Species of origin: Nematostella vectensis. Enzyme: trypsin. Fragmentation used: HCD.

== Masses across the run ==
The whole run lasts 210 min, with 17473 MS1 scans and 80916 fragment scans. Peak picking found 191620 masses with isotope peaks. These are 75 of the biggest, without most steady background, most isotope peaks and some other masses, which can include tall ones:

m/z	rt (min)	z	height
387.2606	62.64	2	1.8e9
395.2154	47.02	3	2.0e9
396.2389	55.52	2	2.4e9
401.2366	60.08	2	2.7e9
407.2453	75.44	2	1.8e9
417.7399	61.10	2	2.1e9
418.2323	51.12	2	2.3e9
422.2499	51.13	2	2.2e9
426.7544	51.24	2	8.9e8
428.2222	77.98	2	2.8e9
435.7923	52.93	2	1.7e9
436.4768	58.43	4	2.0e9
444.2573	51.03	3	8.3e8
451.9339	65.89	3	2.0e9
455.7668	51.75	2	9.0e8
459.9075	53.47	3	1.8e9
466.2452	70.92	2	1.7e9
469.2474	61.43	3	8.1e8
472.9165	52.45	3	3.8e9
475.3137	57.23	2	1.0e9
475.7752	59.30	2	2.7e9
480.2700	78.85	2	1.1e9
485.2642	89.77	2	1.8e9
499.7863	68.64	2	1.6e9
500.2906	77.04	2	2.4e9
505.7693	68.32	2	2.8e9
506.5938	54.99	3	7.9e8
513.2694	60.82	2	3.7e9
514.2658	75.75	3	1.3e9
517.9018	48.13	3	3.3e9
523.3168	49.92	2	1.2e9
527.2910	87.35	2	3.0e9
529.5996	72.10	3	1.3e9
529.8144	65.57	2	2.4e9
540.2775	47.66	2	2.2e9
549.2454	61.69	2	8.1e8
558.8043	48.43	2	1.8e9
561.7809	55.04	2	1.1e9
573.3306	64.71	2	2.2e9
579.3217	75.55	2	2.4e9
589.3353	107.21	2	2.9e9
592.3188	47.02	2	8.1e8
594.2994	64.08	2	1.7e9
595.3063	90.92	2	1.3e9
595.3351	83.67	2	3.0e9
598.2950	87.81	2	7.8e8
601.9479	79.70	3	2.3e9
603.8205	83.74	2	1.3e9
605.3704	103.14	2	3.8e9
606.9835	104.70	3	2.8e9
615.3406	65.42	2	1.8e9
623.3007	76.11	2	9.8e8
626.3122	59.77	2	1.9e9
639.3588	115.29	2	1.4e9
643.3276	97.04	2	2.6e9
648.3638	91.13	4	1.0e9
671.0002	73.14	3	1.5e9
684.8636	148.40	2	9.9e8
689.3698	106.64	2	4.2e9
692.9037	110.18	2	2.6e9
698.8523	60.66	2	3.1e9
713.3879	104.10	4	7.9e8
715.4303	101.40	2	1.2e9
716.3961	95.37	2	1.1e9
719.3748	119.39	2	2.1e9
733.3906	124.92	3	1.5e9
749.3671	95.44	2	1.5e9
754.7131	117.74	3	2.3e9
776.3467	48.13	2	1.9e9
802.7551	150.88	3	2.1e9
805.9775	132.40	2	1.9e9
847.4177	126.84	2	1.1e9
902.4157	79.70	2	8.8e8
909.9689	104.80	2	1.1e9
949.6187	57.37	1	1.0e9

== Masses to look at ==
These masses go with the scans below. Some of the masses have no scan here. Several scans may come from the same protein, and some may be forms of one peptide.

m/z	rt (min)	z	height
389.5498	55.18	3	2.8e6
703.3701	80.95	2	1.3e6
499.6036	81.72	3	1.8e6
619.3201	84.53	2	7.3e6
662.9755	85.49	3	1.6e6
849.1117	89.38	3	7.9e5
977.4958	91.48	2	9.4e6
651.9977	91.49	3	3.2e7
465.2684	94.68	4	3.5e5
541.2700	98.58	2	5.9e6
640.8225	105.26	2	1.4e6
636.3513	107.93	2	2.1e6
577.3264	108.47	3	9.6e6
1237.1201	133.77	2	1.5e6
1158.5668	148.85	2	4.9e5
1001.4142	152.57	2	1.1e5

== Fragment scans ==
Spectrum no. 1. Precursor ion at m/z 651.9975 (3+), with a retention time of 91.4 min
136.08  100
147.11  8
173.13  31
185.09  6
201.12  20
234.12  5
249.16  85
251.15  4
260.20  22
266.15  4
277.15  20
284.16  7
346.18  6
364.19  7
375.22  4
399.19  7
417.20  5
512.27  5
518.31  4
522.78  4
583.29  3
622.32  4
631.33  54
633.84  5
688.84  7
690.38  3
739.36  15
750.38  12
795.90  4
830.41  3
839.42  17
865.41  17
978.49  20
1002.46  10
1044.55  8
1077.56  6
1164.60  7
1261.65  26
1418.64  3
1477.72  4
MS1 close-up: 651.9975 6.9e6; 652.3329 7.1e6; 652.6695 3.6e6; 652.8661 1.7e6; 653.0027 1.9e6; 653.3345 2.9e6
Peptide matches:
- YLSLTDPSVLDSC(cam)KDLK (prob. 99%)
Protein: Histidine kinase/HSP90-like ATPase domain-containing protein (NEMVEDRAFT_v1g178640, A7RJ66)
Marked peaks: Imm-Y at 136.08; y1 at 147.11; int(LS-CO) at 173.13; int(PS) at 185.09; int(LS) at 201.12; a2 at 249.16; y2 at 260.20; int(PSV-H2O) at 266.15; b2 at 277.15; int(PSV) at 284.16; b3-H2O at 346.18; b3 at 364.19; y3 at 375.22; int(DPSV) at 399.19; int(SLTD) at 417.20; int(PSVLD) at 512.27; y11-H2O 2+ at 622.32; y11 2+ at 631.33; y12 2+ at 688.84; y13 2+ at 739.36; y6 at 750.38; y14 2+ at 795.90; y15-H2O 2+ at 830.41; y15 2+ at 839.42; y7 at 865.41; y8 at 978.49; y9 at 1077.56; y10 at 1164.60; y11 at 1261.65; y13 at 1477.72

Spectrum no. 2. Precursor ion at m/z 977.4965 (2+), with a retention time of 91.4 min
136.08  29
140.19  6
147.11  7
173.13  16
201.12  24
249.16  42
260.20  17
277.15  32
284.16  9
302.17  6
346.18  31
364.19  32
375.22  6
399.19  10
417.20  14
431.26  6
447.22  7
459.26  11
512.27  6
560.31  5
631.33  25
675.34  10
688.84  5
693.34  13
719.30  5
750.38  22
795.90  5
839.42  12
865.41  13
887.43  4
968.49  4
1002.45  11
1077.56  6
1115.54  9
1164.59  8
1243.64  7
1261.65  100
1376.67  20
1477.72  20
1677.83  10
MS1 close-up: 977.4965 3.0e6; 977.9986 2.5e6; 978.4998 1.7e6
Same neutral mass as scan 1, at another charge and at about the same time. The peaks in common include that scan's y9, y10, y11, y11 2+, y12 2+, y13, y14 2+ and y15 2+.
Peptide matches:
- YLSLTDPSVLDSC(cam)KDLK (prob. 99%)
Protein: Histidine kinase/HSP90-like ATPase domain-containing protein (NEMVEDRAFT_v1g178640, A7RJ66)
Marked peaks: Imm-Y at 136.08; y1 at 147.11; int(LS-CO) at 173.13; int(LS) at 201.12; a2 at 249.16; y2 at 260.20; b2 at 277.15; int(PSV) at 284.16; int(SLT) at 302.17; b3-H2O at 346.18; b3 at 364.19; y3 at 375.22; int(DPSV) at 399.19; int(SLTD) at 417.20; b4-H2O at 459.26; int(PSVLD) at 512.27; b5-H2O at 560.31; y11 2+ at 631.33; b6-H2O at 675.34; y12 2+ at 688.84; b6 at 693.34; y6 at 750.38; y14 2+ at 795.90; y15 2+ at 839.42; y7 at 865.41; precursor-H2O 2+ at 968.49; y9 at 1077.56; y10 at 1164.59; y11-H2O at 1243.64; y11 at 1261.65; y12 at 1376.67; y13 at 1477.72; y15 at 1677.83

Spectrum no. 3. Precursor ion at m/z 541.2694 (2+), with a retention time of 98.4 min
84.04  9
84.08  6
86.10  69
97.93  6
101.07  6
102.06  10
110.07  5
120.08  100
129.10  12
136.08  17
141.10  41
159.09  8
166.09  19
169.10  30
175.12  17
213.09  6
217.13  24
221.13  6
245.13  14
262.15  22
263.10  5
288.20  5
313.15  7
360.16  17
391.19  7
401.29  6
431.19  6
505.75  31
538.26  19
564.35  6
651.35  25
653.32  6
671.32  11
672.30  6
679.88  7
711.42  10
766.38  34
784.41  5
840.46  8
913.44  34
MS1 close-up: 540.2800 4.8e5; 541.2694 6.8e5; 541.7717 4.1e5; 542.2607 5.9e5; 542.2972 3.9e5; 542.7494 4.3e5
Peptide matches:
- APFDLFESR (prob. 99%)
Protein: Histidine kinase/HSP90-like ATPase domain-containing protein (NEMVEDRAFT_v1g178640, A7RJ66)
Marked peaks: Imm-E-H2O at 84.04; Imm-L/I at 86.10; Imm-E at 102.06; Imm-F at 120.08; a2 at 141.10; b2 at 169.10; y1 at 175.12; int(PF-CO) at 217.13; int(PF) at 245.13; y2 at 262.15; int(FD) at 263.10; int(PFD) at 360.16; y3 at 391.19; b4 at 431.19; y8 2+ at 505.75; y4 at 538.26; y5 at 651.35; y6 at 766.38; y7 at 913.44

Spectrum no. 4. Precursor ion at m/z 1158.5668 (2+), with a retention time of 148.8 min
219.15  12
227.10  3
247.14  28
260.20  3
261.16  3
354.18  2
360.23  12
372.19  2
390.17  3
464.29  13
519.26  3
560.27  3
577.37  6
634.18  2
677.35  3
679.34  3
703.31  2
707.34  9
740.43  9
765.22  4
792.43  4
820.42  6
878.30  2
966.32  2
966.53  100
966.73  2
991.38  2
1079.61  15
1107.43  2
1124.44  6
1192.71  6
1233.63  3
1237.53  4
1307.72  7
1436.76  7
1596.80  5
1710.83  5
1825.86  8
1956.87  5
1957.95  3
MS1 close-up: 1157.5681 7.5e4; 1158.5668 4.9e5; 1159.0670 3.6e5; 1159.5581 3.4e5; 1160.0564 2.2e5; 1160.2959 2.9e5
Peptide matches:
- VFIMDNC(cam)EDLIPEYLGFIK (prob. 99%)
Protein: Histidine kinase/HSP90-like ATPase domain-containing protein (NEMVEDRAFT_v1g178640, A7RJ66)
Marked peaks: a2 at 219.15; int(PE) at 227.10; b2 at 247.14; y2 at 260.20; int(FI) at 261.16; b3 at 360.23; int(PEY) at 390.17; y4 at 464.29; int(PEYLG) at 560.27; y5 at 577.37; b6-NH3 at 703.31; int(PEYLGF) at 707.34; y6 at 740.43; y8 at 966.53; y9 at 1079.61; b9 at 1124.44; y10 at 1192.71; b10 at 1237.53; y11 at 1307.72; y12 at 1436.76; y13 at 1596.80; y14 at 1710.83; y15 at 1825.86

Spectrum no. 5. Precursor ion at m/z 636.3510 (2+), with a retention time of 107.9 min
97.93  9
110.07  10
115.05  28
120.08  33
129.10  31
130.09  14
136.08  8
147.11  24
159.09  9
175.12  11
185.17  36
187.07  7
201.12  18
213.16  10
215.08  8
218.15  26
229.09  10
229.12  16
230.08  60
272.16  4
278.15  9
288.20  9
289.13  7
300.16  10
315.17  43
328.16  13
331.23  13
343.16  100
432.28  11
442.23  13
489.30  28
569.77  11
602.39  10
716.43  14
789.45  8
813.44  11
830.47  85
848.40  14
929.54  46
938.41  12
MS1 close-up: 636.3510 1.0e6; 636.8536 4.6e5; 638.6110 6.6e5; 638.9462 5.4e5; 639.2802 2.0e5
Peptide matches:
- (carb)-ADLVNNLGTIAK (prob. 90%)
Protein: Histidine kinase/HSP90-like ATPase domain-containing protein (NEMVEDRAFT_v1g178640, A7RJ66)
Marked peaks: b1 at 115.05; y1-H2O at 129.10; y1-NH3 at 130.09; y1 at 147.11; int(LV-CO) at 185.17; y2-NH3 at 201.12; int(LV) at 213.16; y2 at 218.15; int(NN) at 229.09; int(DL) at 229.12; b2 at 230.08; int(LGT) at 272.16; a3 at 315.17; int(VNN) at 328.16; y3 at 331.23; b3 at 343.16; y4 at 432.28; b4 at 442.23; y5 at 489.30; y6 at 602.39; y7 at 716.43; y8-NH3 at 813.44; y8 at 830.47; y9 at 929.54

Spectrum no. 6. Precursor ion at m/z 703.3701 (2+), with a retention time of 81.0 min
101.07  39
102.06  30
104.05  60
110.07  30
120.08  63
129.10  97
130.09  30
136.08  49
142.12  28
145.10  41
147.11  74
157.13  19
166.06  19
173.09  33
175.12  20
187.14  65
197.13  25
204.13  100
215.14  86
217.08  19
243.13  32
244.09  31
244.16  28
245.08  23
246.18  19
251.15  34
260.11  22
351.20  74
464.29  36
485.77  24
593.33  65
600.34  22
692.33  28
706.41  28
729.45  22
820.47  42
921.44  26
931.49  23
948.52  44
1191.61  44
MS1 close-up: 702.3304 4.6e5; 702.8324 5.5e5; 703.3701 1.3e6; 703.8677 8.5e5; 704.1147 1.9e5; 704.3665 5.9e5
Peptide matches:
- LTDQQNIELFGK (prob. 99%)
Protein: 6-pyruvoyl tetrahydrobiopterin synthase (NEMVEDRAFT_v1g242015, A7S0L6)
Marked peaks: Imm-Q at 101.07; Imm-E at 102.06; Imm-F at 120.08; y1-H2O at 129.10; y1-NH3 at 130.09; y1 at 147.11; a2 at 187.14; b2-H2O at 197.13; y2 at 204.13; b2 at 215.14; int(TD) at 217.08; int(IE) at 243.13; int(DQ) at 244.09; y3 at 351.20; y4 at 464.29; y5 at 593.33; y6 at 706.41; y7 at 820.47; y8-NH3 at 931.49; y8 at 948.52; y10 at 1191.61

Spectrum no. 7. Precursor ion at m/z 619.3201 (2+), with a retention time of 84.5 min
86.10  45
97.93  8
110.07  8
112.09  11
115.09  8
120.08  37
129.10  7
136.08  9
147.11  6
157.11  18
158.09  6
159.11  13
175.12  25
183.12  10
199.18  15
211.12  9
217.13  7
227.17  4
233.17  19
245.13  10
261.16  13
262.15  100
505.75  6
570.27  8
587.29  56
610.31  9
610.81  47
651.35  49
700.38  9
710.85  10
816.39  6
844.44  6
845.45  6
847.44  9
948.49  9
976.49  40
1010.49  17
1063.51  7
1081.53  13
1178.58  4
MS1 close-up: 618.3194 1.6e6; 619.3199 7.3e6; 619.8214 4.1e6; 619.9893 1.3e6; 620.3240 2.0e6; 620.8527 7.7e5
Against scan 3, the neutral mass is about 156.10 Da heavier. Shared peaks include scan 3's y1, y2, y5 and y8 2+. Shifted by that mass: scan 3's b4 to 587.29 (b5 here).
Peptide matches:
- RAPFDLFESR (prob. 99%)
Protein: Histidine kinase/HSP90-like ATPase domain-containing protein (NEMVEDRAFT_v1g178640, A7RJ66)
Marked peaks: Imm-L/I at 86.10; Imm-R-NH3 at 112.09; Imm-F at 120.08; y1-H2O at 157.11; y1-NH3 at 158.09; y1 at 175.12; b2-NH3 at 211.12; int(LF-CO) at 233.17; y2-NH3 at 245.13; int(LF) at 261.16; y2 at 262.15; y8 2+ at 505.75; b5-NH3 at 570.27; b5 at 587.29; precursor-H2O 2+ at 610.31; precursor-NH3 2+ at 610.81; y5 at 651.35; b6 at 700.38; b7 at 847.44; a8 at 948.49; b8 at 976.49; y8 at 1010.49; b9 at 1063.51; y9 at 1081.53

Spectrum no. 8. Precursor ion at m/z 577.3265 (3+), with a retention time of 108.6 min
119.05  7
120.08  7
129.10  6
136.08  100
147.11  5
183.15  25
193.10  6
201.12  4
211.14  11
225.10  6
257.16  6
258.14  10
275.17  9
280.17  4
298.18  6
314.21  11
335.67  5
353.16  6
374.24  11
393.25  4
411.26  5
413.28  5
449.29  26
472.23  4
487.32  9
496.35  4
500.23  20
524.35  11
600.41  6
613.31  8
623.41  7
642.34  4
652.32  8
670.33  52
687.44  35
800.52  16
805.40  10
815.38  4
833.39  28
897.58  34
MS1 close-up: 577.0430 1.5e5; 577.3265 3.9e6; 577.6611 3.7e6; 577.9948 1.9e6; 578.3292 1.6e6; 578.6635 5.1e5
Peptide matches:
- HSQFIGYPLSLLVQK (prob. 99%)
Protein: Histidine kinase/HSP90-like ATPase domain-containing protein (NEMVEDRAFT_v1g178640, A7RJ66)
Marked peaks: Imm-F at 120.08; y1-H2O at 129.10; Imm-Y at 136.08; y1 at 147.11; int(PL-CO) at 183.15; int(LS) at 201.12; int(PL) at 211.14; b2 at 225.10; y2-H2O at 257.16; y2-NH3 at 258.14; y2 at 275.17; int(PLS-H2O) at 280.17; int(PLS) at 298.18; int(LSL) at 314.21; b6 2+ at 335.67; b3 at 353.16; y3 at 374.24; int(PLSL) at 411.26; int(SLLV) at 413.28; y8 2+ at 449.29; a4 at 472.23; y4 at 487.32; b4 at 500.23; int(PLSLL) at 524.35; y5 at 600.41; b5 at 613.31; int(PLSLLV) at 623.41; a6 at 642.34; b6-H2O at 652.32; b6 at 670.33; y6 at 687.44; y7 at 800.52; a7 at 805.40; b7-H2O at 815.38; b7 at 833.39; y8 at 897.58

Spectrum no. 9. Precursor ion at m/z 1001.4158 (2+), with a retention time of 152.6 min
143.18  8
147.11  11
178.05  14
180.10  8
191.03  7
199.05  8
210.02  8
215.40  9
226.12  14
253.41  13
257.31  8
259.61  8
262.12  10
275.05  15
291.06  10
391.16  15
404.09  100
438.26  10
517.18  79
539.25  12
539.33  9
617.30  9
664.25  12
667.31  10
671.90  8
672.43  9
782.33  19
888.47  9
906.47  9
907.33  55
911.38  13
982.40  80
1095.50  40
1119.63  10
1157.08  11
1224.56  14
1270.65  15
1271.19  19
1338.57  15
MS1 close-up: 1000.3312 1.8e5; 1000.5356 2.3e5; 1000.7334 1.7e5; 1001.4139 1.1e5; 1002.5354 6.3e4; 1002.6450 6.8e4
Peptide matches:
- C(pyrocam)MELFNEIAEDQDNYK (prob. 75%)
- none of these (prob. 25%)
Protein: Histidine kinase/HSP90-like ATPase domain-containing protein (NEMVEDRAFT_v1g178640, A7RJ66), if the peptide is right
Marked peaks: y1 at 147.11; int(FN) at 262.12; b2 at 275.05; int(FNE) at 391.16; b3 at 404.09; b4 at 517.18; y4 at 539.25; b5 at 664.25; y5 at 667.31; y6 at 782.33; b7 at 907.33; y7 at 911.38; y8 at 982.40; y9 at 1095.50; y10 at 1224.56; y11 at 1338.57

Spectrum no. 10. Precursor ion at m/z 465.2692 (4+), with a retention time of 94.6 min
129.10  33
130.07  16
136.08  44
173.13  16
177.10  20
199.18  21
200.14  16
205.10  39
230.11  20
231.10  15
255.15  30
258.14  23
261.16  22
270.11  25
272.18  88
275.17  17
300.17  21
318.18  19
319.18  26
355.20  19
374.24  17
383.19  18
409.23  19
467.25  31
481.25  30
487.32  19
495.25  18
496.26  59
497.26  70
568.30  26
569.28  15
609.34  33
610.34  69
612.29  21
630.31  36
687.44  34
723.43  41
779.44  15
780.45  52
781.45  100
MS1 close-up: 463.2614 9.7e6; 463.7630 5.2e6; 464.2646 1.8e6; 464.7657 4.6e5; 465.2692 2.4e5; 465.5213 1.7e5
Relative to scan 8, the neutral mass is about 128.09 Da heavier. The peaks in common include that scan's y2, y3, y4 and y6. Moved by the same mass: scan 8's b3 to 481.25 (b4 here).
Peptide matches:
- KHSQFIGYPLSLLVQK (prob. 90%)
Protein: Histidine kinase/HSP90-like ATPase domain-containing protein (NEMVEDRAFT_v1g178640, A7RJ66)
Marked peaks: y1-H2O at 129.10; Imm-Y at 136.08; b3 2+ at 177.10; y2-NH3 at 258.14; y2 at 275.17; y3 at 374.24; b4 at 481.25; y4 at 487.32; y6 at 687.44

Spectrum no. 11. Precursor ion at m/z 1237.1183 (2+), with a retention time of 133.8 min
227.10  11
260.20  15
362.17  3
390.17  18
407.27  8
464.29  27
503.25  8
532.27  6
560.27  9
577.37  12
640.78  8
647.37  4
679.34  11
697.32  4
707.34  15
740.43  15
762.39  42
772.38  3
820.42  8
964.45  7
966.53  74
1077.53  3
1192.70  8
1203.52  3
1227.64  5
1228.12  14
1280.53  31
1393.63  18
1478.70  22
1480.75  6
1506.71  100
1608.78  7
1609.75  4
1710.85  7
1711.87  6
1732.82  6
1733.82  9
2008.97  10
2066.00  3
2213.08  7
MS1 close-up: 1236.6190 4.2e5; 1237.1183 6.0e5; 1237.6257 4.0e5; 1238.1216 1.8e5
Peptide matches:
- RVFIMDNC(cam)EDLIPEYLGFIK isolated at M+1 (prob. 99%)
Protein: Histidine kinase/HSP90-like ATPase domain-containing protein (NEMVEDRAFT_v1g178640, A7RJ66)
Marked peaks: int(PE) at 227.10; y2 at 260.20; int(PEY) at 390.17; y3 at 407.27; y4 at 464.29; int(IPEY) at 503.25; int(PEYLG) at 560.27; y5 at 577.37; b10 2+ at 640.78; b5 at 647.37; b11 2+ at 697.32; int(PEYLGF) at 707.34; y6 at 740.43; b6 at 762.39; y8 at 966.53; y10 at 1192.70; precursor-NH3 2+ at 1228.12; b10 at 1280.53; b11 at 1393.63; b12 at 1506.71; y14 at 1710.85; b14 at 1732.82; b14 iso1 at 1733.82; b16 at 2008.97; b17 at 2066.00; b18 at 2213.08

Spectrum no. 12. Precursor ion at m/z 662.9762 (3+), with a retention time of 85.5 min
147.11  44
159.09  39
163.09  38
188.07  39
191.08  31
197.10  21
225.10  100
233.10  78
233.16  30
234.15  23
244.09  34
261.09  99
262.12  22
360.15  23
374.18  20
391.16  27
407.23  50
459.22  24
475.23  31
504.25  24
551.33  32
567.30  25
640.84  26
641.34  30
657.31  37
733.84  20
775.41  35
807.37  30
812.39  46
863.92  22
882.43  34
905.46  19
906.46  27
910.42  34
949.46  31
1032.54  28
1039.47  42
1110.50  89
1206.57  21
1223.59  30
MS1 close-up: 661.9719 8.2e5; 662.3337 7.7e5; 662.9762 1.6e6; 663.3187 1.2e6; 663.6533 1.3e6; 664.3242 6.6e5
Peptide matches:
- MELFNEIAEDQDNYKK (prob. 99%)
Protein: Histidine kinase/HSP90-like ATPase domain-containing protein (NEMVEDRAFT_v1g178640, A7RJ66)
Marked peaks: y1 at 147.11; a2 at 233.10; b2 at 261.09; b3 at 374.18; int(FNE) at 391.16; int(ELFN) at 504.25; y12 2+ at 733.84; y13 2+ at 807.37; y14 2+ at 863.92; y7 at 910.42; y8 at 1039.47; y9 at 1110.50; y10-NH3 at 1206.57; y10 at 1223.59

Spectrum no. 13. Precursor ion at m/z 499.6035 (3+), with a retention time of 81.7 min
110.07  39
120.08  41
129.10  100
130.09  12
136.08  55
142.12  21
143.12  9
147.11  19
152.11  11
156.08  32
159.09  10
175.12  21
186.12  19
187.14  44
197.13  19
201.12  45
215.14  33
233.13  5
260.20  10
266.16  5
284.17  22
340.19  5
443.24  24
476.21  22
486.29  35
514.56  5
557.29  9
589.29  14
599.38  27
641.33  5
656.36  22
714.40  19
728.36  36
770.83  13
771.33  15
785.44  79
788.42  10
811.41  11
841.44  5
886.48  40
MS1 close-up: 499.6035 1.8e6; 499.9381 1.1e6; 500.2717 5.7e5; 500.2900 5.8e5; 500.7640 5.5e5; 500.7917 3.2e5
Peptide matches:
- GKIEEVLSELDHK (prob. 99%)
Protein: 6-pyruvoyl tetrahydrobiopterin synthase (NEMVEDRAFT_v1g242015, A7S0L6)
Marked peaks: Imm-H at 110.07; y1-H2O at 129.10; y1-NH3 at 130.09; y1 at 147.11; b2 at 186.12; y2-H2O at 266.16; y2 at 284.17; b5 at 557.29; y5 at 641.33; b6 at 656.36; y6 at 728.36; y7 at 841.44
Probable co-eluting peptide: LTADLPELK (2+), giving b2 at 215.14; y2 at 260.20; y4 at 486.29; y5 at 599.38; y6 at 714.40; y7 at 785.44; y8 at 886.48

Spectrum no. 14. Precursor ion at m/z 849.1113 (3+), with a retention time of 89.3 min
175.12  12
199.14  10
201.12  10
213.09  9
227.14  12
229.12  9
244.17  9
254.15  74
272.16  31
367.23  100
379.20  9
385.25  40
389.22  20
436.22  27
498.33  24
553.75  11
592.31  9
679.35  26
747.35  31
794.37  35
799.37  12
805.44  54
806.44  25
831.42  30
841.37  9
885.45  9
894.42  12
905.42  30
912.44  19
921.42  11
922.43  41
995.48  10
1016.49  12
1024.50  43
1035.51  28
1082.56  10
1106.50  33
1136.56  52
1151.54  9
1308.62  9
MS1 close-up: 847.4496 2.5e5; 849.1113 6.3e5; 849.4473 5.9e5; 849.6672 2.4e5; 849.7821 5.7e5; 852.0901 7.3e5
Peptide matches:
- (cam)-ITLIPNKEENSLTIQDSGVGMTK (prob. 75%)
- none of these (prob. 25%)
Protein: Histidine kinase/HSP90-like ATPase domain-containing protein (NEMVEDRAFT_v1g178640, A7RJ66), if the peptide is right
Marked peaks: int(SL) at 201.12; a2 at 244.17; b2-H2O at 254.15; b2 at 272.16; b3-H2O at 367.23; y3 at 379.20; b3 at 385.25; y4 at 436.22; b4 at 498.33; y6 at 592.31; y7 at 679.35; y8 at 794.37; y9 at 922.43; y19 2+ at 1024.50; y10 at 1035.51; y11 at 1136.56

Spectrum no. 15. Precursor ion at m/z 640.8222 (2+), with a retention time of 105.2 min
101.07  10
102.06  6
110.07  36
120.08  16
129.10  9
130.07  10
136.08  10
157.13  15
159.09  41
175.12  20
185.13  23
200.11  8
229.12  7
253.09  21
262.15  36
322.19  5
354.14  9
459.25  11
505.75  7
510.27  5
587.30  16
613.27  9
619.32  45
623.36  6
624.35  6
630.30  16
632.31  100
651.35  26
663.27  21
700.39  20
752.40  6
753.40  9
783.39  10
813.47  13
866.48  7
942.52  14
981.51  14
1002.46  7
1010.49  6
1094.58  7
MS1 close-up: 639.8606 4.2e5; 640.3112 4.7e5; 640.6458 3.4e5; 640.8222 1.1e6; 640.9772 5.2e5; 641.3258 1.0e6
Against scan 7, this peptide measures about 43.00 Da heavier. Shared peaks include scan 7's y1, y2, y5, y8 and y8 2+. Shifted by that mass: that scan's b5 to 630.30.
Peptide matches:
- (carb)-RAPFDLFESR (prob. 90%)
Protein: Histidine kinase/HSP90-like ATPase domain-containing protein (NEMVEDRAFT_v1g178640, A7RJ66)
Marked peaks: Imm-E at 102.06; Imm-F at 120.08; y1 at 175.12; b1 at 200.11; y2 at 262.15; y8 2+ at 505.75; b5-NH3 at 613.27; b5 at 630.30; precursor-NH3 2+ at 632.31; y5 at 651.35; b8-NH3 at 1002.46; y8 at 1010.49

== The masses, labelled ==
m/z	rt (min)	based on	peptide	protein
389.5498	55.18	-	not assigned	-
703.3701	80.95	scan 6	LTDQQNIELFGK	6-pyruvoyl tetrahydrobiopterin synthase (A7S0L6)
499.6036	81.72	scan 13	GKIEEVLSELDHK	6-pyruvoyl tetrahydrobiopterin synthase (A7S0L6)
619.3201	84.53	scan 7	RAPFDLFESR	Histidine kinase/HSP90-like ATPase domain-containing protein (A7RJ66)
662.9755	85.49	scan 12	MELFNEIAEDQDNYKK	Histidine kinase/HSP90-like ATPase domain-containing protein (A7RJ66)
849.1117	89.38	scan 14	(cam)-ITLIPNKEENSLTIQDSGVGMTK (uncertain)	Histidine kinase/HSP90-like ATPase domain-containing protein (A7RJ66), if the peptide is right
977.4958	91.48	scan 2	YLSLTDPSVLDSC(cam)KDLK	Histidine kinase/HSP90-like ATPase domain-containing protein (A7RJ66)
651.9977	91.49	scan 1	YLSLTDPSVLDSC(cam)KDLK	Histidine kinase/HSP90-like ATPase domain-containing protein (A7RJ66)
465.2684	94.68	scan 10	KHSQFIGYPLSLLVQK	Histidine kinase/HSP90-like ATPase domain-containing protein (A7RJ66)
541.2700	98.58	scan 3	APFDLFESR	Histidine kinase/HSP90-like ATPase domain-containing protein (A7RJ66)
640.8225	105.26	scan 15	(carb)-RAPFDLFESR	Histidine kinase/HSP90-like ATPase domain-containing protein (A7RJ66)
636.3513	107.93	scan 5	(carb)-ADLVNNLGTIAK	Histidine kinase/HSP90-like ATPase domain-containing protein (A7RJ66)
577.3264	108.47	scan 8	HSQFIGYPLSLLVQK	Histidine kinase/HSP90-like ATPase domain-containing protein (A7RJ66)
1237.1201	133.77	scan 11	RVFIMDNC(cam)EDLIPEYLGFIK isolated at M+1	Histidine kinase/HSP90-like ATPase domain-containing protein (A7RJ66)
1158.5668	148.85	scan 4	VFIMDNC(cam)EDLIPEYLGFIK	Histidine kinase/HSP90-like ATPase domain-containing protein (A7RJ66)
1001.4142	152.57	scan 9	C(pyrocam)MELFNEIAEDQDNYK (uncertain)	Histidine kinase/HSP90-like ATPase domain-containing protein (A7RJ66), if the peptide is right

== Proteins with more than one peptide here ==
- Scans 1, 2, 3, 4, 5, 7, 8, 10, 11, 12 and 15: 9 peptides of Histidine kinase/HSP90-like ATPase domain-containing protein (NEMVEDRAFT_v1g178640, A7RJ66). These scans cover residues 60-76, 100-111, 208-223, 340-349, 361-380 and 415-430 of its 727 residues. Scans 9 and 14 may belong here too.
- Scans 6 and 13: 2 peptides of 6-pyruvoyl tetrahydrobiopterin synthase (NEMVEDRAFT_v1g242015, A7S0L6). These scans cover residues 28-39 and 75-87 of its 147 residues.